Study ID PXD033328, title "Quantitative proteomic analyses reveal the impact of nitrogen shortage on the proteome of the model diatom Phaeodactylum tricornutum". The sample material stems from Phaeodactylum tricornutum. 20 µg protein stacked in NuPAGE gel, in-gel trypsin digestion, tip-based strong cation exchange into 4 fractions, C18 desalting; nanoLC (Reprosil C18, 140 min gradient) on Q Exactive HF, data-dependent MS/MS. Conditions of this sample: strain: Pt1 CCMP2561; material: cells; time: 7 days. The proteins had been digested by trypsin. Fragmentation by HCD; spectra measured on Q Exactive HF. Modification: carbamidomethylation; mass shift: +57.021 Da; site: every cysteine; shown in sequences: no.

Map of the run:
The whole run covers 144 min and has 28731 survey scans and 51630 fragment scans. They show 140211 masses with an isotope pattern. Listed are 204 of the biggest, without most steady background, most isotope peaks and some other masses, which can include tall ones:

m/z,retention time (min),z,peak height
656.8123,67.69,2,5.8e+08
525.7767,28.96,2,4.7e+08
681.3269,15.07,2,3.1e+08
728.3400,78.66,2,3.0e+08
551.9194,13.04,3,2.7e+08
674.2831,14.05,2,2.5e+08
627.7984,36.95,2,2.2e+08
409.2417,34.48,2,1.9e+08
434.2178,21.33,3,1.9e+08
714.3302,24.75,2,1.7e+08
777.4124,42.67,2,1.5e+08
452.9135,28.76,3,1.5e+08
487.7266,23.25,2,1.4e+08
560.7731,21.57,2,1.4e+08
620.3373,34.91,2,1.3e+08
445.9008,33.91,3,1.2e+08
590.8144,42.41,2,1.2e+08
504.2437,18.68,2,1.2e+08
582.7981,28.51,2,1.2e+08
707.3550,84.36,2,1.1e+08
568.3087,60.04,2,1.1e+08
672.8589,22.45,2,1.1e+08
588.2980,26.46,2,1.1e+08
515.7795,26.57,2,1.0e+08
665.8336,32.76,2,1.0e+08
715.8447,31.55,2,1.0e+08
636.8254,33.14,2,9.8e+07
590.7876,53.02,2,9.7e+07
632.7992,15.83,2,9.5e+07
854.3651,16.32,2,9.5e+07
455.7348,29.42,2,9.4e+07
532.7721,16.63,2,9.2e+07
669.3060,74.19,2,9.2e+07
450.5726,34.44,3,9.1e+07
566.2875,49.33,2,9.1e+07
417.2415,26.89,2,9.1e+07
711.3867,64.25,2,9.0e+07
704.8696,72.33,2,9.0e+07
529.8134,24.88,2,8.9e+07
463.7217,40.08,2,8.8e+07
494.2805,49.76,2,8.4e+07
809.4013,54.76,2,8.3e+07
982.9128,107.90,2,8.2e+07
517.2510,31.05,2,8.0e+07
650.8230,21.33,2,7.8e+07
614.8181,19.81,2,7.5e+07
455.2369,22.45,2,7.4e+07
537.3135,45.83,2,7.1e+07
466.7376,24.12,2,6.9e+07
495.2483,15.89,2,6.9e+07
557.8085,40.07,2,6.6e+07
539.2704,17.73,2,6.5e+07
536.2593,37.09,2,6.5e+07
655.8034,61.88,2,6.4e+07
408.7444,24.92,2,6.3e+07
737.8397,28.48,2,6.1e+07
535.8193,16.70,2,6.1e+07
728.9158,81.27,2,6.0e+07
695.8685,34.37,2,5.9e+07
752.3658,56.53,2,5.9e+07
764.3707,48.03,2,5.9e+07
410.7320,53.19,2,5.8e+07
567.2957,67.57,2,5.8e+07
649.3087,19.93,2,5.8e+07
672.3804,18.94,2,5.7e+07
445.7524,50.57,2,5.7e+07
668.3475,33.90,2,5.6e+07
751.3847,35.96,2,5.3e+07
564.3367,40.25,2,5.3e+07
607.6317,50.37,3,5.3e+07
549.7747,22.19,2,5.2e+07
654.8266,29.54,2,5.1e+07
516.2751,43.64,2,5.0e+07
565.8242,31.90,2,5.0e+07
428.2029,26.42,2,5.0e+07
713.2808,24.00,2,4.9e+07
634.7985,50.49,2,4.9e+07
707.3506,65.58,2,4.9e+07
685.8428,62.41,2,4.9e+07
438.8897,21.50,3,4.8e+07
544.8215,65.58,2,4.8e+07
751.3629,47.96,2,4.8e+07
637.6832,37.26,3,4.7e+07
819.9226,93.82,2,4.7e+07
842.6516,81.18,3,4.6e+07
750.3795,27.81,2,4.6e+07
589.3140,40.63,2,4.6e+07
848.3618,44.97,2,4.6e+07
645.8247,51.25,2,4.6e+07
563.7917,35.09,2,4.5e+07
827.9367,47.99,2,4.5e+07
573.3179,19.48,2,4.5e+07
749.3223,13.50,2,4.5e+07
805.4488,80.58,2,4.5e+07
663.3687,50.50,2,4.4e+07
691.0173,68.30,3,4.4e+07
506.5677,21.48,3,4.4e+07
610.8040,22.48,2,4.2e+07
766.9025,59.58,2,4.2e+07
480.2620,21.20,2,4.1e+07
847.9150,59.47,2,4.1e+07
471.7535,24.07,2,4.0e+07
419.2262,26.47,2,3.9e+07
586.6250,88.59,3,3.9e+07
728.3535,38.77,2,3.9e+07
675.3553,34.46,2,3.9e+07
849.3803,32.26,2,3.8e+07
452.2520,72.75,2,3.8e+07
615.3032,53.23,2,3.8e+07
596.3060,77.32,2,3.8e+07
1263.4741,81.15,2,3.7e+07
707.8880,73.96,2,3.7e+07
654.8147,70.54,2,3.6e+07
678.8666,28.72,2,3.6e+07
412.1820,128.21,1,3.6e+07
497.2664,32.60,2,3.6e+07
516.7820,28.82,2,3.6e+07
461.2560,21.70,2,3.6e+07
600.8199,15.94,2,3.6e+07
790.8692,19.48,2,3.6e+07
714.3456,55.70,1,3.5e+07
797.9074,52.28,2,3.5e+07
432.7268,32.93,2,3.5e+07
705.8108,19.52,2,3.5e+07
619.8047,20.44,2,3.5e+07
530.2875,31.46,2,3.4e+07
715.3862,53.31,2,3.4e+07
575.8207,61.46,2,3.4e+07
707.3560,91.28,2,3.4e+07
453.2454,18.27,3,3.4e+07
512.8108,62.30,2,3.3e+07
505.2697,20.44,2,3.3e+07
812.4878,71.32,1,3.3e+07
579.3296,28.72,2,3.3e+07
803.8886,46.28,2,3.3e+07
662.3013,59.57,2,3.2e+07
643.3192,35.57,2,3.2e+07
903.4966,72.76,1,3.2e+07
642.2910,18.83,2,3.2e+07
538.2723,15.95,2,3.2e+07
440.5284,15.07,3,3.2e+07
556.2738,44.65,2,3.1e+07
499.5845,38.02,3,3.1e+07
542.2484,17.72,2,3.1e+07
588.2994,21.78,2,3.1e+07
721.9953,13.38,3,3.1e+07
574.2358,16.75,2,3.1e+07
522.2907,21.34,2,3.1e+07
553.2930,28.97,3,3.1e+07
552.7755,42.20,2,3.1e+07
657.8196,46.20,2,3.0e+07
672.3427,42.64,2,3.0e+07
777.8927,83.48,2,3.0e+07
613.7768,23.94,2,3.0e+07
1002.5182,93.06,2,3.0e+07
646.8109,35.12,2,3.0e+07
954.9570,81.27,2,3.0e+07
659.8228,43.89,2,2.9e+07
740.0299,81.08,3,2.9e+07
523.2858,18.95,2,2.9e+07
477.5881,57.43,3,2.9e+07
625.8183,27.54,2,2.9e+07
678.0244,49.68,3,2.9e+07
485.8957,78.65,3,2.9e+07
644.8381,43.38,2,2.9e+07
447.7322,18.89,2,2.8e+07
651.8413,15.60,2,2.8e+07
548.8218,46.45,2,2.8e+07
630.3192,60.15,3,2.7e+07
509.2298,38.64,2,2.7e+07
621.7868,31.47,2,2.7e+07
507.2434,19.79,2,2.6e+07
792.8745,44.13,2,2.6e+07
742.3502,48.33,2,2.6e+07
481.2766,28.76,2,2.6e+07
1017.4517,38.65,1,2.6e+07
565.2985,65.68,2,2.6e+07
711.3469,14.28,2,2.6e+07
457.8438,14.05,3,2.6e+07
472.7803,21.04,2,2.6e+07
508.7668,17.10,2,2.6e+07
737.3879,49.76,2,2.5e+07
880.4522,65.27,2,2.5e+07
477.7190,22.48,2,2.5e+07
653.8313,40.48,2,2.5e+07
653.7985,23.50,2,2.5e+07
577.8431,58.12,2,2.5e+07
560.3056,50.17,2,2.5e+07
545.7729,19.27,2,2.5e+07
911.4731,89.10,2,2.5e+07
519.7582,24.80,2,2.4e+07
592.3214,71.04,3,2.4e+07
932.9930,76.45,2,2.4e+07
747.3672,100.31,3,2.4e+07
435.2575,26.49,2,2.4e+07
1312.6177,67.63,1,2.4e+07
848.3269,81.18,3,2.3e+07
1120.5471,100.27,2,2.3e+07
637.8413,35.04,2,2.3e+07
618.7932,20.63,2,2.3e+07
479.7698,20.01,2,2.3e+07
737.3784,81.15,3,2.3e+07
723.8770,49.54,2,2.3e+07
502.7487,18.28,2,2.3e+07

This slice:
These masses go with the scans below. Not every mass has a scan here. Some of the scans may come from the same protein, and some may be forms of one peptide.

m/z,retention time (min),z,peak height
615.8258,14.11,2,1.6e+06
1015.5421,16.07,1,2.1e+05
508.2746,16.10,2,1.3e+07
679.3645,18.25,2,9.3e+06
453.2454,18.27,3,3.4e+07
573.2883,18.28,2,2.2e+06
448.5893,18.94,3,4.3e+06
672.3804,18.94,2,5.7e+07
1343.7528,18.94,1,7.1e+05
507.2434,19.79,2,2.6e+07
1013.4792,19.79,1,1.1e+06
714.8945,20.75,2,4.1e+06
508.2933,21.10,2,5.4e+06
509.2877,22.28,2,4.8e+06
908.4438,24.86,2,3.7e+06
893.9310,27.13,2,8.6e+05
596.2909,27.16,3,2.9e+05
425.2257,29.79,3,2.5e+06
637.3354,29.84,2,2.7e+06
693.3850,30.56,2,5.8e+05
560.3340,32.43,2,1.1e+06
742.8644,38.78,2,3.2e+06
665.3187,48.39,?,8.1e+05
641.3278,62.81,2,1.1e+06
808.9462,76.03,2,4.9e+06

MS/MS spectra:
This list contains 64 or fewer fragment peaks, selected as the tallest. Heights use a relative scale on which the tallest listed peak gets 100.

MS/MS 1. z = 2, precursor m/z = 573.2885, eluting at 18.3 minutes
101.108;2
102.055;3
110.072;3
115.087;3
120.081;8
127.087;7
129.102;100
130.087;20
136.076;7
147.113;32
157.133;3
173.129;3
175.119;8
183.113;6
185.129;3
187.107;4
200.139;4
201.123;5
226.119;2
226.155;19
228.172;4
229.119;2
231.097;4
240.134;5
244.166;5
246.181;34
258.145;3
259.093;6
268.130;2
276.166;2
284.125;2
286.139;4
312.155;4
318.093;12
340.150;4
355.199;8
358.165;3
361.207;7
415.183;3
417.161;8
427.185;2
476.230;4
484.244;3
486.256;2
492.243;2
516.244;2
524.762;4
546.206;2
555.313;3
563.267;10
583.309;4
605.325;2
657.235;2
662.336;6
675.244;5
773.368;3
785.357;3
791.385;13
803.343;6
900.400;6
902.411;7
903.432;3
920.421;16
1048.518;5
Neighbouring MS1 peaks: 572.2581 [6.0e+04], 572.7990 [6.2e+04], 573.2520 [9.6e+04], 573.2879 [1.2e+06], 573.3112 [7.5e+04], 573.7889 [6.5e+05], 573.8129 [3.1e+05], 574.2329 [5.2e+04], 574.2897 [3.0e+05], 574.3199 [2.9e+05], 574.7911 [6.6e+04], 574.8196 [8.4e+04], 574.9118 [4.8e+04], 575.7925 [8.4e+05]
Best match: PKEEVSDDVK
Reliability: confident
Assignments: 147.113 = y1 | 246.181 = y2 | 361.207 = y3 | 476.230 = y4 | 563.267 = y5 | 662.336 = y6 | 791.385 = y7 | 920.421 = y8 | 1048.518 = y9 | 524.762 = y9 2+ | 226.155 = b2 | 355.199 = b3 | 484.244 = b4 | 583.309 = b5 | 900.400 = b8 | 129.102 = y1-H2O | 130.087 = y1-NH3 | 228.172 = y2-H2O | 773.368 = y7-H2O | 902.411 = y8-H2O | 516.244 = y9-NH3 2+ | 555.313 = a5 | 187.107 = internal VS | 201.123 = internal EV-CO | 229.119 = internal EV | 231.097 = internal EE-CO | 240.134 = internal KE-H2O | 258.145 = internal KE | 259.093 = internal EE | 318.093 = internal SDD | 417.161 = internal VSDD | 486.256 = internal KEEV | 101.108 = Imm-K | 102.055 = Imm-E

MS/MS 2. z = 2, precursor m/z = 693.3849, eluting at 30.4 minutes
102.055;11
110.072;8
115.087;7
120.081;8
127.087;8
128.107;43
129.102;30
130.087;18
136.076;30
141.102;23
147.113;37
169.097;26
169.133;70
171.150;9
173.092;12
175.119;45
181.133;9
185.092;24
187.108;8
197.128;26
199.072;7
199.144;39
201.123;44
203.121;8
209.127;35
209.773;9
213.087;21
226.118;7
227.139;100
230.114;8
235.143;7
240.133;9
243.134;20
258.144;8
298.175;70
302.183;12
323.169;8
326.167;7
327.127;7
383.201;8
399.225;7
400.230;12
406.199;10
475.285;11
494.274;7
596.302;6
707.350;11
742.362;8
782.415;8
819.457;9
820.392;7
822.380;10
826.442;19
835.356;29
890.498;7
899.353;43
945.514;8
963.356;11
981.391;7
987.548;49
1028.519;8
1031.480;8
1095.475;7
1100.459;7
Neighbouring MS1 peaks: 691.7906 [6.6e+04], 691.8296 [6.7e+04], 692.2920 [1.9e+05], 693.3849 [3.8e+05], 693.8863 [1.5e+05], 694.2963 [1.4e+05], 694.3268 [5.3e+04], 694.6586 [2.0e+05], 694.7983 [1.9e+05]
Best match: (ac)-IAATPAATTATQVK
Reliability: fairly confident
Assignments: 147.113 = y1 | 475.285 = y4 | 819.457 = y8 | 890.498 = y9 | 987.548 = y10 | 494.274 = y10 2+ | 227.139 = b2 | 298.175 = b3 | 399.225 = b4 | 129.102 = y1-H2O | 130.087 = y1-NH3 | 209.127 = b2-H2O | 128.107 = a1 | 199.144 = a2 | 240.133 = internal PAA

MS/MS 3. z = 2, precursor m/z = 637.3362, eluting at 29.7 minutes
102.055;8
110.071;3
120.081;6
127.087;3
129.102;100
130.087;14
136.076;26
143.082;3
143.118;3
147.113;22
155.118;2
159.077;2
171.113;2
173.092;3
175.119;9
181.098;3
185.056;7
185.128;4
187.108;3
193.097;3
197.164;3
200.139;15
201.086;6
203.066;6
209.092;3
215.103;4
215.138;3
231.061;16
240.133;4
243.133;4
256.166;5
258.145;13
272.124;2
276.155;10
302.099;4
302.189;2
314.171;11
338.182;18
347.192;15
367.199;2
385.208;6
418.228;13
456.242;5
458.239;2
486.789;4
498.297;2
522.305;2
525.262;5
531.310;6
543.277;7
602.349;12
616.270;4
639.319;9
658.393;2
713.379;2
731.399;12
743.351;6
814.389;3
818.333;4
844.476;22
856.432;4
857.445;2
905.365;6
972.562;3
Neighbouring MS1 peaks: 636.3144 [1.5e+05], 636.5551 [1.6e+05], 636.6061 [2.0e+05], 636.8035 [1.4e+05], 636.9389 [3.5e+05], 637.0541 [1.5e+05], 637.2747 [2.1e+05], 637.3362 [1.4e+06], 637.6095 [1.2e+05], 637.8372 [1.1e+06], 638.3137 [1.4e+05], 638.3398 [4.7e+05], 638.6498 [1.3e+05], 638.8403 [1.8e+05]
Best match: DDAKLEALAAEK
Reliability: confident
Assignments: 147.113 = y1 | 276.155 = y2 | 347.192 = y3 | 418.228 = y4 | 531.310 = y5 | 602.349 = y6 | 731.399 = y7 | 844.476 = y8 | 972.562 = y9 | 486.789 = y9 2+ | 522.305 = y10 2+ | 231.061 = b2 | 302.099 = b3 | 543.277 = b5 | 743.351 = b7 | 856.432 = b8 | 129.102 = y1-H2O | 130.087 = y1-NH3 | 258.145 = y2-H2O | 713.379 = y7-H2O | 525.262 = b5-H2O | 203.066 = a2 | 256.166 = internal ALA | 272.124 = internal AAE | 314.171 = internal LEA | 385.208 = internal EALA | 102.055 = Imm-E

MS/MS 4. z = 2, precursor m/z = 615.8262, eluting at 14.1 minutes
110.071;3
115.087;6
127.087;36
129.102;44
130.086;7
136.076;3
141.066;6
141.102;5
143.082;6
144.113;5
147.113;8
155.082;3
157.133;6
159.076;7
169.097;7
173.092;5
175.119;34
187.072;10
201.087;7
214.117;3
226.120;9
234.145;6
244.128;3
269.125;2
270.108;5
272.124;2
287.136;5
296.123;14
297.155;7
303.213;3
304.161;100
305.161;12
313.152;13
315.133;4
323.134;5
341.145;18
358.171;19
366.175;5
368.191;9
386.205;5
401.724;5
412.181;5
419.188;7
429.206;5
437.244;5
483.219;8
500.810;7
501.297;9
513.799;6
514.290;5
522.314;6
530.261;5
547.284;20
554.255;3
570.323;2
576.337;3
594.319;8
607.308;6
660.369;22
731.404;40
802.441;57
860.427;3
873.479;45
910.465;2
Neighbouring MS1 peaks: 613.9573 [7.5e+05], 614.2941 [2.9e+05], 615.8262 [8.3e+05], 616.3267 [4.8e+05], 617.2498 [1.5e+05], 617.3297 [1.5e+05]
Best match: ADK(carb)AAAIKDER
Reliability: leaning
Other contenders: (carb)-ADKAAAIKDER (doubtful)
Assignments (best match): 175.119 = y1 | 304.161 = y2 | 419.188 = y3 | 547.284 = y4 | 660.369 = y5 | 731.404 = y6 | 802.441 = y7 | 401.724 = y7 2+ | 873.479 = y8 | 437.244 = y8 2+ | 187.072 = b2 | 358.171 = b3 | 429.206 = b4 | 287.136 = y2-NH3 | 530.261 = y4-NH3 | 341.145 = b3-NH3 | 412.181 = b4-NH3 | 483.219 = b5-NH3 | 554.255 = b6-NH3 | 910.465 = b9-NH3 | 159.076 = a2 | 607.308 = prec-NH3 2+ | 115.087 = internal AA-CO | 143.082 = internal AA | 214.117 = internal AAA | 244.128 = internal KD

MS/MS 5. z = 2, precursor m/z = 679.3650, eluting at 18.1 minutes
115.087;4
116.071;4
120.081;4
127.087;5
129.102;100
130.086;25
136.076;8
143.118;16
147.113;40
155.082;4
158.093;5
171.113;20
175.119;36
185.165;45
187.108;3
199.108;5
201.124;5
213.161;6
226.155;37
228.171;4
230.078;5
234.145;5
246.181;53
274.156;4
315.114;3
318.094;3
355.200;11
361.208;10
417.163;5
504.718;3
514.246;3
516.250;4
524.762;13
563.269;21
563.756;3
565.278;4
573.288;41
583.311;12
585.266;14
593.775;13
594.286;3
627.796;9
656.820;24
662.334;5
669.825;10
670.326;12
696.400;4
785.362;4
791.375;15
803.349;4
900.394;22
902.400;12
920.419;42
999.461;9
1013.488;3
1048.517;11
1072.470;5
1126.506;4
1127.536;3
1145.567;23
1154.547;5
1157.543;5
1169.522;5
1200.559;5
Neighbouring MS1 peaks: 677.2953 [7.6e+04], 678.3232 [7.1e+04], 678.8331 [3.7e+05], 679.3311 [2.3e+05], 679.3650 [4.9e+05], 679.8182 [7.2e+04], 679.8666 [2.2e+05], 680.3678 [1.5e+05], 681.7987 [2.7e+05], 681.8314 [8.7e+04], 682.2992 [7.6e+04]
Against scan 1, this peptide measures about 212.15 Da heavier. The peaks in common include scan 1's y2, y3, y5, y6, y7, y8, y9 and y9 2+. Moved by the same mass: scan 1's b4 to 696.400 (b6 here).
Best match: VLPKEEVSDDVK
Reliability: confident
Assignments: 147.113 = y1 | 246.181 = y2 | 361.208 = y3 | 563.269 = y5 | 662.334 = y6 | 791.375 = y7 | 920.419 = y8 | 1048.517 = y9 | 524.762 = y9 2+ | 1145.567 = y10 | 573.288 = y10 2+ | 213.161 = b2 | 696.400 = b6 | 129.102 = y1-H2O | 130.086 = y1-NH3 | 228.171 = y2-H2O | 902.400 = y8-H2O | 516.250 = y9-NH3 2+ | 185.165 = a2 | 187.108 = internal VS | 226.155 = internal PK | 318.094 = internal SDD | 355.200 = internal PKE | 417.163 = internal VSDD | 583.311 = internal PKEEV

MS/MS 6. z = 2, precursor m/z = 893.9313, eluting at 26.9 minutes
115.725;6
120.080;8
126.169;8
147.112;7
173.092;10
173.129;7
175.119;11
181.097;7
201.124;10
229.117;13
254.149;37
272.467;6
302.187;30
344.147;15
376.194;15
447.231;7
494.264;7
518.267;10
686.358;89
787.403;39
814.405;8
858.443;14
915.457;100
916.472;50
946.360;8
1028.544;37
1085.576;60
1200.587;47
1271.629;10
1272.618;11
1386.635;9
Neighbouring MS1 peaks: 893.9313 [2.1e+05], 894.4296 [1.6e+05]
Best match: ATVEDAN(deam)GLGAAPTAASGGR
Reliability: confident
Assignments: 175.119 = y1 | 376.194 = y4 | 447.231 = y5 | 518.267 = y6 | 787.403 = y9 | 858.443 = y10 | 915.457 = y11 | 1028.544 = y12 | 1085.576 = y13 | 1200.587 = y14 | 1271.629 = y15 | 1386.635 = y16 | 173.092 = b2 | 254.149 = b3-H2O | 173.129 = internal TV-CO | 201.124 = internal TV | 229.117 = internal VE | 344.147 = internal VED

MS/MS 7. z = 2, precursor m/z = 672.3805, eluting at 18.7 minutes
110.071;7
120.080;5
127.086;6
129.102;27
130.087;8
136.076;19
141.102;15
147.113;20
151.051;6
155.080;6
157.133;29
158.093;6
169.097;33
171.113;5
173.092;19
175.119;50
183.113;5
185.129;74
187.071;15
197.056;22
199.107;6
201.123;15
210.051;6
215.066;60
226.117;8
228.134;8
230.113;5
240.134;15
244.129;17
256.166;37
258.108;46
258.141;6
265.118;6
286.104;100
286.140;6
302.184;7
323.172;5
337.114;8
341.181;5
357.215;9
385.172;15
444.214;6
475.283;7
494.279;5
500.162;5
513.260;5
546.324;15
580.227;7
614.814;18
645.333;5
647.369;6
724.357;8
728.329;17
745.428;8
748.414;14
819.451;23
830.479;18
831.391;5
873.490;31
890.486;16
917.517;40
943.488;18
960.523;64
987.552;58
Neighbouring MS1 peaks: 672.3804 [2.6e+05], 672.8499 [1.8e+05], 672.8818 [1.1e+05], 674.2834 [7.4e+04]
Compared with scan 2, the neutral mass is about 42.01 Da lighter. Shared peaks include scan 2's y1, y4, y8, y9, y10 and y10 2+. Shifted by that mass: that scan's b2 to 185.129, b3 to 256.166, b4 to 357.215.
Best match: IAATPAATTATQVK
Reliability: confident
Assignments: 147.113 = y1 | 475.283 = y4 | 546.324 = y5 | 647.369 = y6 | 748.414 = y7 | 819.451 = y8 | 890.486 = y9 | 987.552 = y10 | 494.279 = y10 2+ | 185.129 = b2 | 256.166 = b3 | 357.215 = b4 | 129.102 = y1-H2O | 130.087 = y1-NH3 | 157.133 = a2 | 226.117 = internal AAT-H2O | 240.134 = internal PAA | 244.129 = internal AAT | 341.181 = internal AATP

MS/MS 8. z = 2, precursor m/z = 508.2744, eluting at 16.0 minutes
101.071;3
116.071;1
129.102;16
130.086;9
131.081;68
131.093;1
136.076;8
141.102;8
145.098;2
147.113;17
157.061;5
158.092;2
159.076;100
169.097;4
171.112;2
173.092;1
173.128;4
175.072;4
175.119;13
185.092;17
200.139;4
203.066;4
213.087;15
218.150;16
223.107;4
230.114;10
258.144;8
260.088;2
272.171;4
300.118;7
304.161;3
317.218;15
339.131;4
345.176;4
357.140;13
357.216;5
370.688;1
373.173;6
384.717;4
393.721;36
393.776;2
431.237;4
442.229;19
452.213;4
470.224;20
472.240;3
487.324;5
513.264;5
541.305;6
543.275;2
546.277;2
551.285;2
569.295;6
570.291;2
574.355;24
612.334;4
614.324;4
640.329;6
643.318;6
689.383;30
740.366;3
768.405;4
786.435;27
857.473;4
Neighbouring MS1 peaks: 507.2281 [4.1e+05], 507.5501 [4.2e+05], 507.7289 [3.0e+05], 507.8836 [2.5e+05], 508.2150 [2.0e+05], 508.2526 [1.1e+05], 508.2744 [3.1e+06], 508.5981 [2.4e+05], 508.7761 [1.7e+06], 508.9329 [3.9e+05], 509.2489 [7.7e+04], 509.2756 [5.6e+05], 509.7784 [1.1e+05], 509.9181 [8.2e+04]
Best match: SAAPDSGIVAK
Reliability: confident
Assignments: 147.113 = y1 | 218.150 = y2 | 317.218 = y3 | 487.324 = y5 | 574.355 = y6 | 689.383 = y7 | 786.435 = y8 | 393.721 = y8 2+ | 857.473 = y9 | 159.076 = b2 | 230.114 = b3 | 129.102 = y1-H2O | 130.086 = y1-NH3 | 200.139 = y2-H2O | 384.717 = y8-H2O 2+ | 131.081 = a2 | 141.102 = internal AP-CO | 169.097 = internal AP | 171.112 = internal GI | 175.072 = internal DS-CO | 185.092 = internal PD-CO | 203.066 = internal DS | 213.087 = internal PD | 258.144 = internal SGI | 260.088 = internal DSG | 300.118 = internal PDS | 357.140 = internal PDSG | 357.216 = internal SGIV | 373.173 = internal DSGI | 470.224 = internal PDSGI | 569.295 = internal PDSGIV

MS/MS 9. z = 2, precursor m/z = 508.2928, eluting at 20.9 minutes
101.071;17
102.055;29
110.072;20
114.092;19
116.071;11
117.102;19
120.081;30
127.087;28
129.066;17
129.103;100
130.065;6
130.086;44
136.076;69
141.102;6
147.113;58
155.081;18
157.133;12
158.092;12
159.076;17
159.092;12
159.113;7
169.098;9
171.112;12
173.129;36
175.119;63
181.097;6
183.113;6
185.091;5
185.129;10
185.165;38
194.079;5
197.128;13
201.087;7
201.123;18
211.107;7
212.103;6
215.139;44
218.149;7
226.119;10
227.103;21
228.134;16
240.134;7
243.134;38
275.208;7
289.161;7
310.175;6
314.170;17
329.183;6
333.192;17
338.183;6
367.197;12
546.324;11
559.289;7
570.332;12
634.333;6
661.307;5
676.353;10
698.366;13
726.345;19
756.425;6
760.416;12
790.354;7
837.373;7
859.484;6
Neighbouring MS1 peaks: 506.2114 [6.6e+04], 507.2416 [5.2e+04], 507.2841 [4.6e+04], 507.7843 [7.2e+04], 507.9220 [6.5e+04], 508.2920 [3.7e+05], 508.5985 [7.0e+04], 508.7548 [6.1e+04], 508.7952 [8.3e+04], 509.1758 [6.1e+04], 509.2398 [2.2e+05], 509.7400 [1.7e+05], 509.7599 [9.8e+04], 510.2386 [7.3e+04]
Best match: not identified

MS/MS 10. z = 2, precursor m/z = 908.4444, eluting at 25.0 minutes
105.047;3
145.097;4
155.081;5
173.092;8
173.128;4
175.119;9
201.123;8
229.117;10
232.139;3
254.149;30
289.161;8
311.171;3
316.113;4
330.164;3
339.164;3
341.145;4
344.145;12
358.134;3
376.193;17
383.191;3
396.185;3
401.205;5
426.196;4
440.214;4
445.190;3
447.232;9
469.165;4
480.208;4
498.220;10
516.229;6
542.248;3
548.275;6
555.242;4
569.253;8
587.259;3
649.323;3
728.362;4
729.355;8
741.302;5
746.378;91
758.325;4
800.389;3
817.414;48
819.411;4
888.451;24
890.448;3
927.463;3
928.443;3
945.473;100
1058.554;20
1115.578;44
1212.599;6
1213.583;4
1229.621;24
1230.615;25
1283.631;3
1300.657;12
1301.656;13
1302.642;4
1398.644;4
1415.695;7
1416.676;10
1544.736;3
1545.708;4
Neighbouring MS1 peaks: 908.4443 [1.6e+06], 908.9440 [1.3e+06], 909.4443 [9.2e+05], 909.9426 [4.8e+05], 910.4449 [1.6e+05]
Best match: ATVEDANGLGAAPTTASGGR
Reliability: confident
Assignments: 175.119 = y1 | 232.139 = y2 | 289.161 = y3 | 376.193 = y4 | 447.232 = y5 | 548.275 = y6 | 649.323 = y7 | 746.378 = y8 | 817.414 = y9 | 888.451 = y10 | 945.473 = y11 | 1058.554 = y12 | 1115.578 = y13 | 1229.621 = y14 | 1300.657 = y15 | 1415.695 = y16 | 1544.736 = y17 | 173.092 = b2 | 401.205 = b4 | 516.229 = b5 | 758.325 = b8 | 928.443 = b10 | 728.362 = y8-H2O | 729.355 = y8-NH3 | 800.389 = y9-NH3 | 927.463 = y11-H2O | 1212.599 = y14-NH3 | 1283.631 = y15-NH3 | 155.081 = b2-H2O | 254.149 = b3-H2O | 383.191 = b4-H2O | 498.220 = b5-H2O | 569.253 = b6-H2O | 741.302 = b8-NH3 | 145.097 = a2 | 173.128 = internal TV-CO | 201.123 = internal TV | 229.117 = internal VE | 316.113 = internal EDA | 330.164 = internal TVE | 344.145 = internal VED | 358.134 = internal DANG | 445.190 = internal TVED | 1230.615 = y14 iso1 | 1301.656 = y15 iso1

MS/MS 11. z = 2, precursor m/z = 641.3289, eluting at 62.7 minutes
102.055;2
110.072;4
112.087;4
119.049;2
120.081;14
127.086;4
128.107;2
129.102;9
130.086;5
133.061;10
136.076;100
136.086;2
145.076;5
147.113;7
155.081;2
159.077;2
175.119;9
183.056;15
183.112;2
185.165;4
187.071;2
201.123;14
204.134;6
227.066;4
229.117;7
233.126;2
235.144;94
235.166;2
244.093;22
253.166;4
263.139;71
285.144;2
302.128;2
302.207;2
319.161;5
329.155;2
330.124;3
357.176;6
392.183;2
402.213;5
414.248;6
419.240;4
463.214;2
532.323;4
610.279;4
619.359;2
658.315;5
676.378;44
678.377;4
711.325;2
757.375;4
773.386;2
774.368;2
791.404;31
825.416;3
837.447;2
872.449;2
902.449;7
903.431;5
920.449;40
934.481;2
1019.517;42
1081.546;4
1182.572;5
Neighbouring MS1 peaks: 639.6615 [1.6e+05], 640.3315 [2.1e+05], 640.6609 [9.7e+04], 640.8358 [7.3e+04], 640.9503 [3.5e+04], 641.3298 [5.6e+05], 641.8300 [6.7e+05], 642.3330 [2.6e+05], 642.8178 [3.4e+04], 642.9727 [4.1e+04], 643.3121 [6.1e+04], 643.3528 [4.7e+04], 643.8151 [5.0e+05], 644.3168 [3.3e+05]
Best match: TFLEHFM(ox)RGK
Reliability: tentative
Assignments: 147.113 = y1 | 204.134 = y2 | 791.404 = y6 | 920.449 = y7 | 129.102 = y1-H2O | 130.086 = y1-NH3 | 319.161 = y5-NH3 2+ | 774.368 = y6-NH3 | 903.431 = y7-NH3 | 757.375 = b6-H2O | 102.055 = Imm-E | 110.072 = Imm-H | 112.087 = Imm-R-NH3 | 120.081 = Imm-F

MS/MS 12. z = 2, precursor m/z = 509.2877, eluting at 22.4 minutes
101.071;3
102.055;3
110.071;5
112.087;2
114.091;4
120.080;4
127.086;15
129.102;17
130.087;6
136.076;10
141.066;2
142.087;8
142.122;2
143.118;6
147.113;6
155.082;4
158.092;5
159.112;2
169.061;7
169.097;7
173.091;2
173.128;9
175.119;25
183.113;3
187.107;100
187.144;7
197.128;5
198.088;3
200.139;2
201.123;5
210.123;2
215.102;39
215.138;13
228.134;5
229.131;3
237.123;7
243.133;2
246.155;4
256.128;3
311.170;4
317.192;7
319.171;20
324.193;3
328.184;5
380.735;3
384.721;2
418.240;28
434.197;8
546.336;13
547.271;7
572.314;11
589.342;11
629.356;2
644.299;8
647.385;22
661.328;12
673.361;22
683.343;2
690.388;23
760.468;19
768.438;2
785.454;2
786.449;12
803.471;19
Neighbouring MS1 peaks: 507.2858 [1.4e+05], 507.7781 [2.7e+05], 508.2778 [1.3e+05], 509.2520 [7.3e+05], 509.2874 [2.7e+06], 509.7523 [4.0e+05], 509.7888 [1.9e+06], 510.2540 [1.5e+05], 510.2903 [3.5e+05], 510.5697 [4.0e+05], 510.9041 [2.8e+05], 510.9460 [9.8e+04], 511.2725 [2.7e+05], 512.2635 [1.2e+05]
Best match: DVLTK(carb)TAAR
Reliability: fairly confident
Assignments: 175.119 = y1 | 246.155 = y2 | 317.192 = y3 | 418.240 = y4 | 589.342 = y5 | 690.388 = y6 | 803.471 = y7 | 215.102 = b2 | 328.184 = b3 | 158.092 = y1-NH3 | 229.131 = y2-NH3 | 572.314 = y5-NH3 | 673.361 = y6-NH3 | 785.454 = y7-H2O | 786.449 = y7-NH3 | 187.107 = a2 | 155.082 = internal TA-H2O | 173.091 = internal TA | 187.144 = internal LT-CO | 197.128 = internal LT-H2O | 215.138 = internal LT | 112.087 = Imm-R-NH3

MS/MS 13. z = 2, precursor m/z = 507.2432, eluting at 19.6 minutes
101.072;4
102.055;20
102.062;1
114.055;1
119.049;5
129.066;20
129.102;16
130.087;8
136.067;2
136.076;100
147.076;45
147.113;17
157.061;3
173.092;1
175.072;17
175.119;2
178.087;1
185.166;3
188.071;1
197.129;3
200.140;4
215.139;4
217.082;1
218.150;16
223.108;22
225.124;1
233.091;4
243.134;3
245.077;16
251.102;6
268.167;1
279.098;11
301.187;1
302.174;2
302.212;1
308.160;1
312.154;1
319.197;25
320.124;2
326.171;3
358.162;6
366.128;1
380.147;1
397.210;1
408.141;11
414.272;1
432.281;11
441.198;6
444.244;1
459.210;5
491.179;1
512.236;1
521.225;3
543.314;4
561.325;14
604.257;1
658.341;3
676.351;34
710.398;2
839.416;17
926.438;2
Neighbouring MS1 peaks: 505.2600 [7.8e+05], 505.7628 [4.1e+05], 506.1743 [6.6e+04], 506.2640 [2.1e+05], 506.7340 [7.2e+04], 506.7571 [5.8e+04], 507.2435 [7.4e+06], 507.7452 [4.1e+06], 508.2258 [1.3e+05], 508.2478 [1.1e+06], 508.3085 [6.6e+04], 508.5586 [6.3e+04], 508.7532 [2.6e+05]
Best match: SSYDELTAK
Reliability: confident
Assignments: 147.113 = y1 | 218.150 = y2 | 319.197 = y3 | 432.281 = y4 | 561.325 = y5 | 676.351 = y6 | 839.416 = y7 | 926.438 = y8 | 175.072 = b2 | 129.102 = y1-H2O | 130.087 = y1-NH3 | 200.140 = y2-H2O | 301.187 = y3-H2O | 302.174 = y3-NH3 | 414.272 = y4-H2O | 543.314 = y5-H2O | 658.341 = y6-H2O | 157.061 = b2-H2O | 320.124 = b3-H2O | 147.076 = a2 | 173.092 = internal TA | 197.129 = internal LT-H2O | 215.139 = internal LT | 217.082 = internal DE-CO | 223.108 = internal SY-CO | 225.124 = internal EL-H2O | 233.091 = internal SY-H2O | 243.134 = internal EL | 245.077 = internal DE | 251.102 = internal SY | 279.098 = internal YD | 358.162 = internal DEL | 366.128 = internal SYD | 408.141 = internal YDE | 459.210 = internal DELT | 521.225 = internal YDEL | 102.055 = Imm-E | 136.076 = Imm-Y

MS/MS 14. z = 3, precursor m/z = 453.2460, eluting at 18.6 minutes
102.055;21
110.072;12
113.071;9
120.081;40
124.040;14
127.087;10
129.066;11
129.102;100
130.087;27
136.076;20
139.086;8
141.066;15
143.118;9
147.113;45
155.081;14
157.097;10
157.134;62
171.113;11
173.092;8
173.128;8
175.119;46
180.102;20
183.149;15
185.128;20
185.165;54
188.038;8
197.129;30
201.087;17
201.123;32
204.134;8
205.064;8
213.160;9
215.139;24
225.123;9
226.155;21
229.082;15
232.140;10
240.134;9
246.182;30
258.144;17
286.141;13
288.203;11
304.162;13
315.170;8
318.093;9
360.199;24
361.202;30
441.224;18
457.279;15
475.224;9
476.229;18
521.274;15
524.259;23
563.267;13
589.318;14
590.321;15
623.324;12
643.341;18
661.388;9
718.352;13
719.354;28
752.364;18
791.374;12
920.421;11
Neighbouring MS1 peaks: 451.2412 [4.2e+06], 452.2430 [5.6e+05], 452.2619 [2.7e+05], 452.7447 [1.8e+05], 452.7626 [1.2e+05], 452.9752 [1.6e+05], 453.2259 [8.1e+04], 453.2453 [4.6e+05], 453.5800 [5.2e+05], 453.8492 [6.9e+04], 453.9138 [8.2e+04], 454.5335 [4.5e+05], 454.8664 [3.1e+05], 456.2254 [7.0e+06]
Same neutral mass as scan 5, at another charge and at about the same time. The peaks in common include that scan's b2, y1, y2, y5, y7 and y8.
Best match: VLPKEEVSDDVK
Reliability: confident
Assignments: 147.113 = y1 | 246.182 = y2 | 563.267 = y5 | 791.374 = y7 | 920.421 = y8 | 213.160 = b2 | 129.102 = y1-H2O | 130.087 = y1-NH3 | 185.165 = a2 | 318.093 = internal SDD | 102.055 = Imm-E

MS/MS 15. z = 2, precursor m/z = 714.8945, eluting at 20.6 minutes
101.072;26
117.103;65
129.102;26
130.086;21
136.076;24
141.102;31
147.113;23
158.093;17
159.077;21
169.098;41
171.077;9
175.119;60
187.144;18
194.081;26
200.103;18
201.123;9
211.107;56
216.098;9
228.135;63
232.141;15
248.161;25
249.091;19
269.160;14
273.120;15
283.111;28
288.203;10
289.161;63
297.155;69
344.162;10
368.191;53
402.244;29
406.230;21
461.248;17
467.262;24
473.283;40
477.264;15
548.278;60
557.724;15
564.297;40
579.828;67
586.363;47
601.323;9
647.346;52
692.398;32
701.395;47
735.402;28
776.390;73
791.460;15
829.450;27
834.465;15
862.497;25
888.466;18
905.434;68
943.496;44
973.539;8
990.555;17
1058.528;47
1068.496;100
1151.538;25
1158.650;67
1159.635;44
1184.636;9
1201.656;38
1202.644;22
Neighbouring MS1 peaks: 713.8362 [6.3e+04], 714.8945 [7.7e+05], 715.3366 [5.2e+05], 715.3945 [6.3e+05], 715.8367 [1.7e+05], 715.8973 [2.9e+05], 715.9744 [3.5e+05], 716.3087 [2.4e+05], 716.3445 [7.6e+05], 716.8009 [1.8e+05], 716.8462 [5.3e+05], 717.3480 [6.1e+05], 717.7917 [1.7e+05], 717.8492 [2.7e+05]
Best match: unassigned

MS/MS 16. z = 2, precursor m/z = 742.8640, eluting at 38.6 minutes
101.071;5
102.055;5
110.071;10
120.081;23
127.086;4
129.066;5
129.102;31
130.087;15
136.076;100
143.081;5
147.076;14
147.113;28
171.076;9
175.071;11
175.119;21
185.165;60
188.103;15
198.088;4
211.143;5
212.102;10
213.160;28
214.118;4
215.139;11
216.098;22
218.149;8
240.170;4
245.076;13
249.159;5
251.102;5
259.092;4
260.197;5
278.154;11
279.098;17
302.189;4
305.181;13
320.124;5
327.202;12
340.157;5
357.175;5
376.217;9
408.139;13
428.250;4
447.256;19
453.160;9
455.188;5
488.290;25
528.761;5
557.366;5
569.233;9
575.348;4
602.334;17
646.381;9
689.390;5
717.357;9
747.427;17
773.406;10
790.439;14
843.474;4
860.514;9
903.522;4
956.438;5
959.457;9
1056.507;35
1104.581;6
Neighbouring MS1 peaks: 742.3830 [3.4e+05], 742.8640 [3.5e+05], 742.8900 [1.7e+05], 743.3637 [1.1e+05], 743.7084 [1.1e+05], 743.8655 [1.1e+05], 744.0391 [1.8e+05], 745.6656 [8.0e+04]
Compared with scan 13, this peptide measures about 471.24 Da heavier. Shared peaks include scan 13's b2, y1 and y2. Shifted by that mass: scan 13's y3 to 790.439 (y8 here), y4 to 903.522 (y9 here).
Best match: SSYDELTAK(carb)AASAK
Reliability: leaning
Assignments: 147.113 = y1 | 218.149 = y2 | 305.181 = y3 | 376.217 = y4 | 447.256 = y5 | 689.390 = y7 | 790.439 = y8 | 903.522 = y9 | 175.071 = b2 | 453.160 = b4 | 129.102 = y1-H2O | 130.087 = y1-NH3 | 773.406 = y8-NH3 | 320.124 = b3-H2O | 147.076 = a2 | 408.139 = internal YDE | 102.055 = Imm-E | 136.076 = Imm-Y

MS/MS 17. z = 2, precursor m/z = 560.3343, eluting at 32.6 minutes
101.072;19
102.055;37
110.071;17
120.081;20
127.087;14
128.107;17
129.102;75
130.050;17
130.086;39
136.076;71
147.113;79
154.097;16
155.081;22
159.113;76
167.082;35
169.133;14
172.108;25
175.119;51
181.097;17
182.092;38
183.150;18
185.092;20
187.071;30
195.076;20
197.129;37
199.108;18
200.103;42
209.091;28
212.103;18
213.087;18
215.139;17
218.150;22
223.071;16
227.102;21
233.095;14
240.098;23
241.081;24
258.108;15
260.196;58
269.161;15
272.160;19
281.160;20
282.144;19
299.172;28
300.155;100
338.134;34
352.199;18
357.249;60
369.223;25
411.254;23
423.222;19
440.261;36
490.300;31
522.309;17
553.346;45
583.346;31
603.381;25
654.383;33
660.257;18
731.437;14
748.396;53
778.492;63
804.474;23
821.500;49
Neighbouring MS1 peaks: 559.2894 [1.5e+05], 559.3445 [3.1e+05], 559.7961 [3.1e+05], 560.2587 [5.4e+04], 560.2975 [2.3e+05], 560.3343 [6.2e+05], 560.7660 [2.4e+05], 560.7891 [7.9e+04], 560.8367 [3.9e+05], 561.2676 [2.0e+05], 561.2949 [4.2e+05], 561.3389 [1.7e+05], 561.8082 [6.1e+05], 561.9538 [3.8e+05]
Best match: QAVPK(carb)IAPPR
Reliability: fairly confident
Assignments: 175.119 = y1 | 369.223 = y3 | 440.261 = y4 | 553.346 = y5 | 821.500 = y7 | 411.254 = y7 2+ | 200.103 = b2 | 299.172 = b3 | 352.199 = y3-NH3 | 804.474 = y7-NH3 | 182.092 = b2-H2O | 281.160 = b3-H2O | 282.144 = b3-NH3 | 101.072 = a1 | 172.108 = a2

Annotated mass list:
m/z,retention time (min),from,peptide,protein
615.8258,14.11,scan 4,ADK(carb)AAAIKDER (site uncertain),MASP1
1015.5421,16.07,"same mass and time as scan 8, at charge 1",SAAPDSGIVAK,MASP1
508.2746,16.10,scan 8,SAAPDSGIVAK,MASP1
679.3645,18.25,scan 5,VLPKEEVSDDVK,MASP1
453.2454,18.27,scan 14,VLPKEEVSDDVK,MASP1
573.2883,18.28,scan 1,PKEEVSDDVK,MASP1
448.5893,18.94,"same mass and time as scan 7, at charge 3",IAATPAATTATQVK,MASP1
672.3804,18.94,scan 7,IAATPAATTATQVK,MASP1
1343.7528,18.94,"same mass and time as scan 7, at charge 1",IAATPAATTATQVK,MASP1
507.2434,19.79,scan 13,SSYDELTAK,MASP1
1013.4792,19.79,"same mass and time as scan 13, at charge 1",SSYDELTAK,MASP1
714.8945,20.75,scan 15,unknown,-
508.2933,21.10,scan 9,unknown,-
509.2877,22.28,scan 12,DVLTK(carb)TAAR,MASP1
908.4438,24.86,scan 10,ATVEDANGLGAAPTTASGGR,MASP1
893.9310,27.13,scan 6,ATVEDAN(deam)GLGAAPTAASGGR,a variant or close relative of MASP1
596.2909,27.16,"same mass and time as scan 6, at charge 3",ATVEDAN(deam)GLGAAPTAASGGR,a variant or close relative of MASP1
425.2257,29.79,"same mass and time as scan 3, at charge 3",DDAKLEALAAEK,MASP1
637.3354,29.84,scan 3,DDAKLEALAAEK,MASP1
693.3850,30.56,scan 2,(ac)-IAATPAATTATQVK,MASP1
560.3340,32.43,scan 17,QAVPK(carb)IAPPR,MASP1
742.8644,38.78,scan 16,SSYDELTAK(carb)AASAK (uncertain),"MASP1, if the peptide is right"
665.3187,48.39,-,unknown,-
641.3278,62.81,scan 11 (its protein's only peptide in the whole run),TFLEHFM(ox)RGK (only a guess),"Phosphoinositide phospholipase C (A0A8J9X2G8), if the peptide is right (rests on one peptide)"
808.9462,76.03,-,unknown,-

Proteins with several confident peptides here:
- Scans 1, 2, 3, 4, 5, 6, 7, 8, 10, 12, 13, 14 and 17: 11 peptides of Mucin-associated surface protein (MASP1, B7G1A2) or of its close relatives. Scan 16 may belong here too.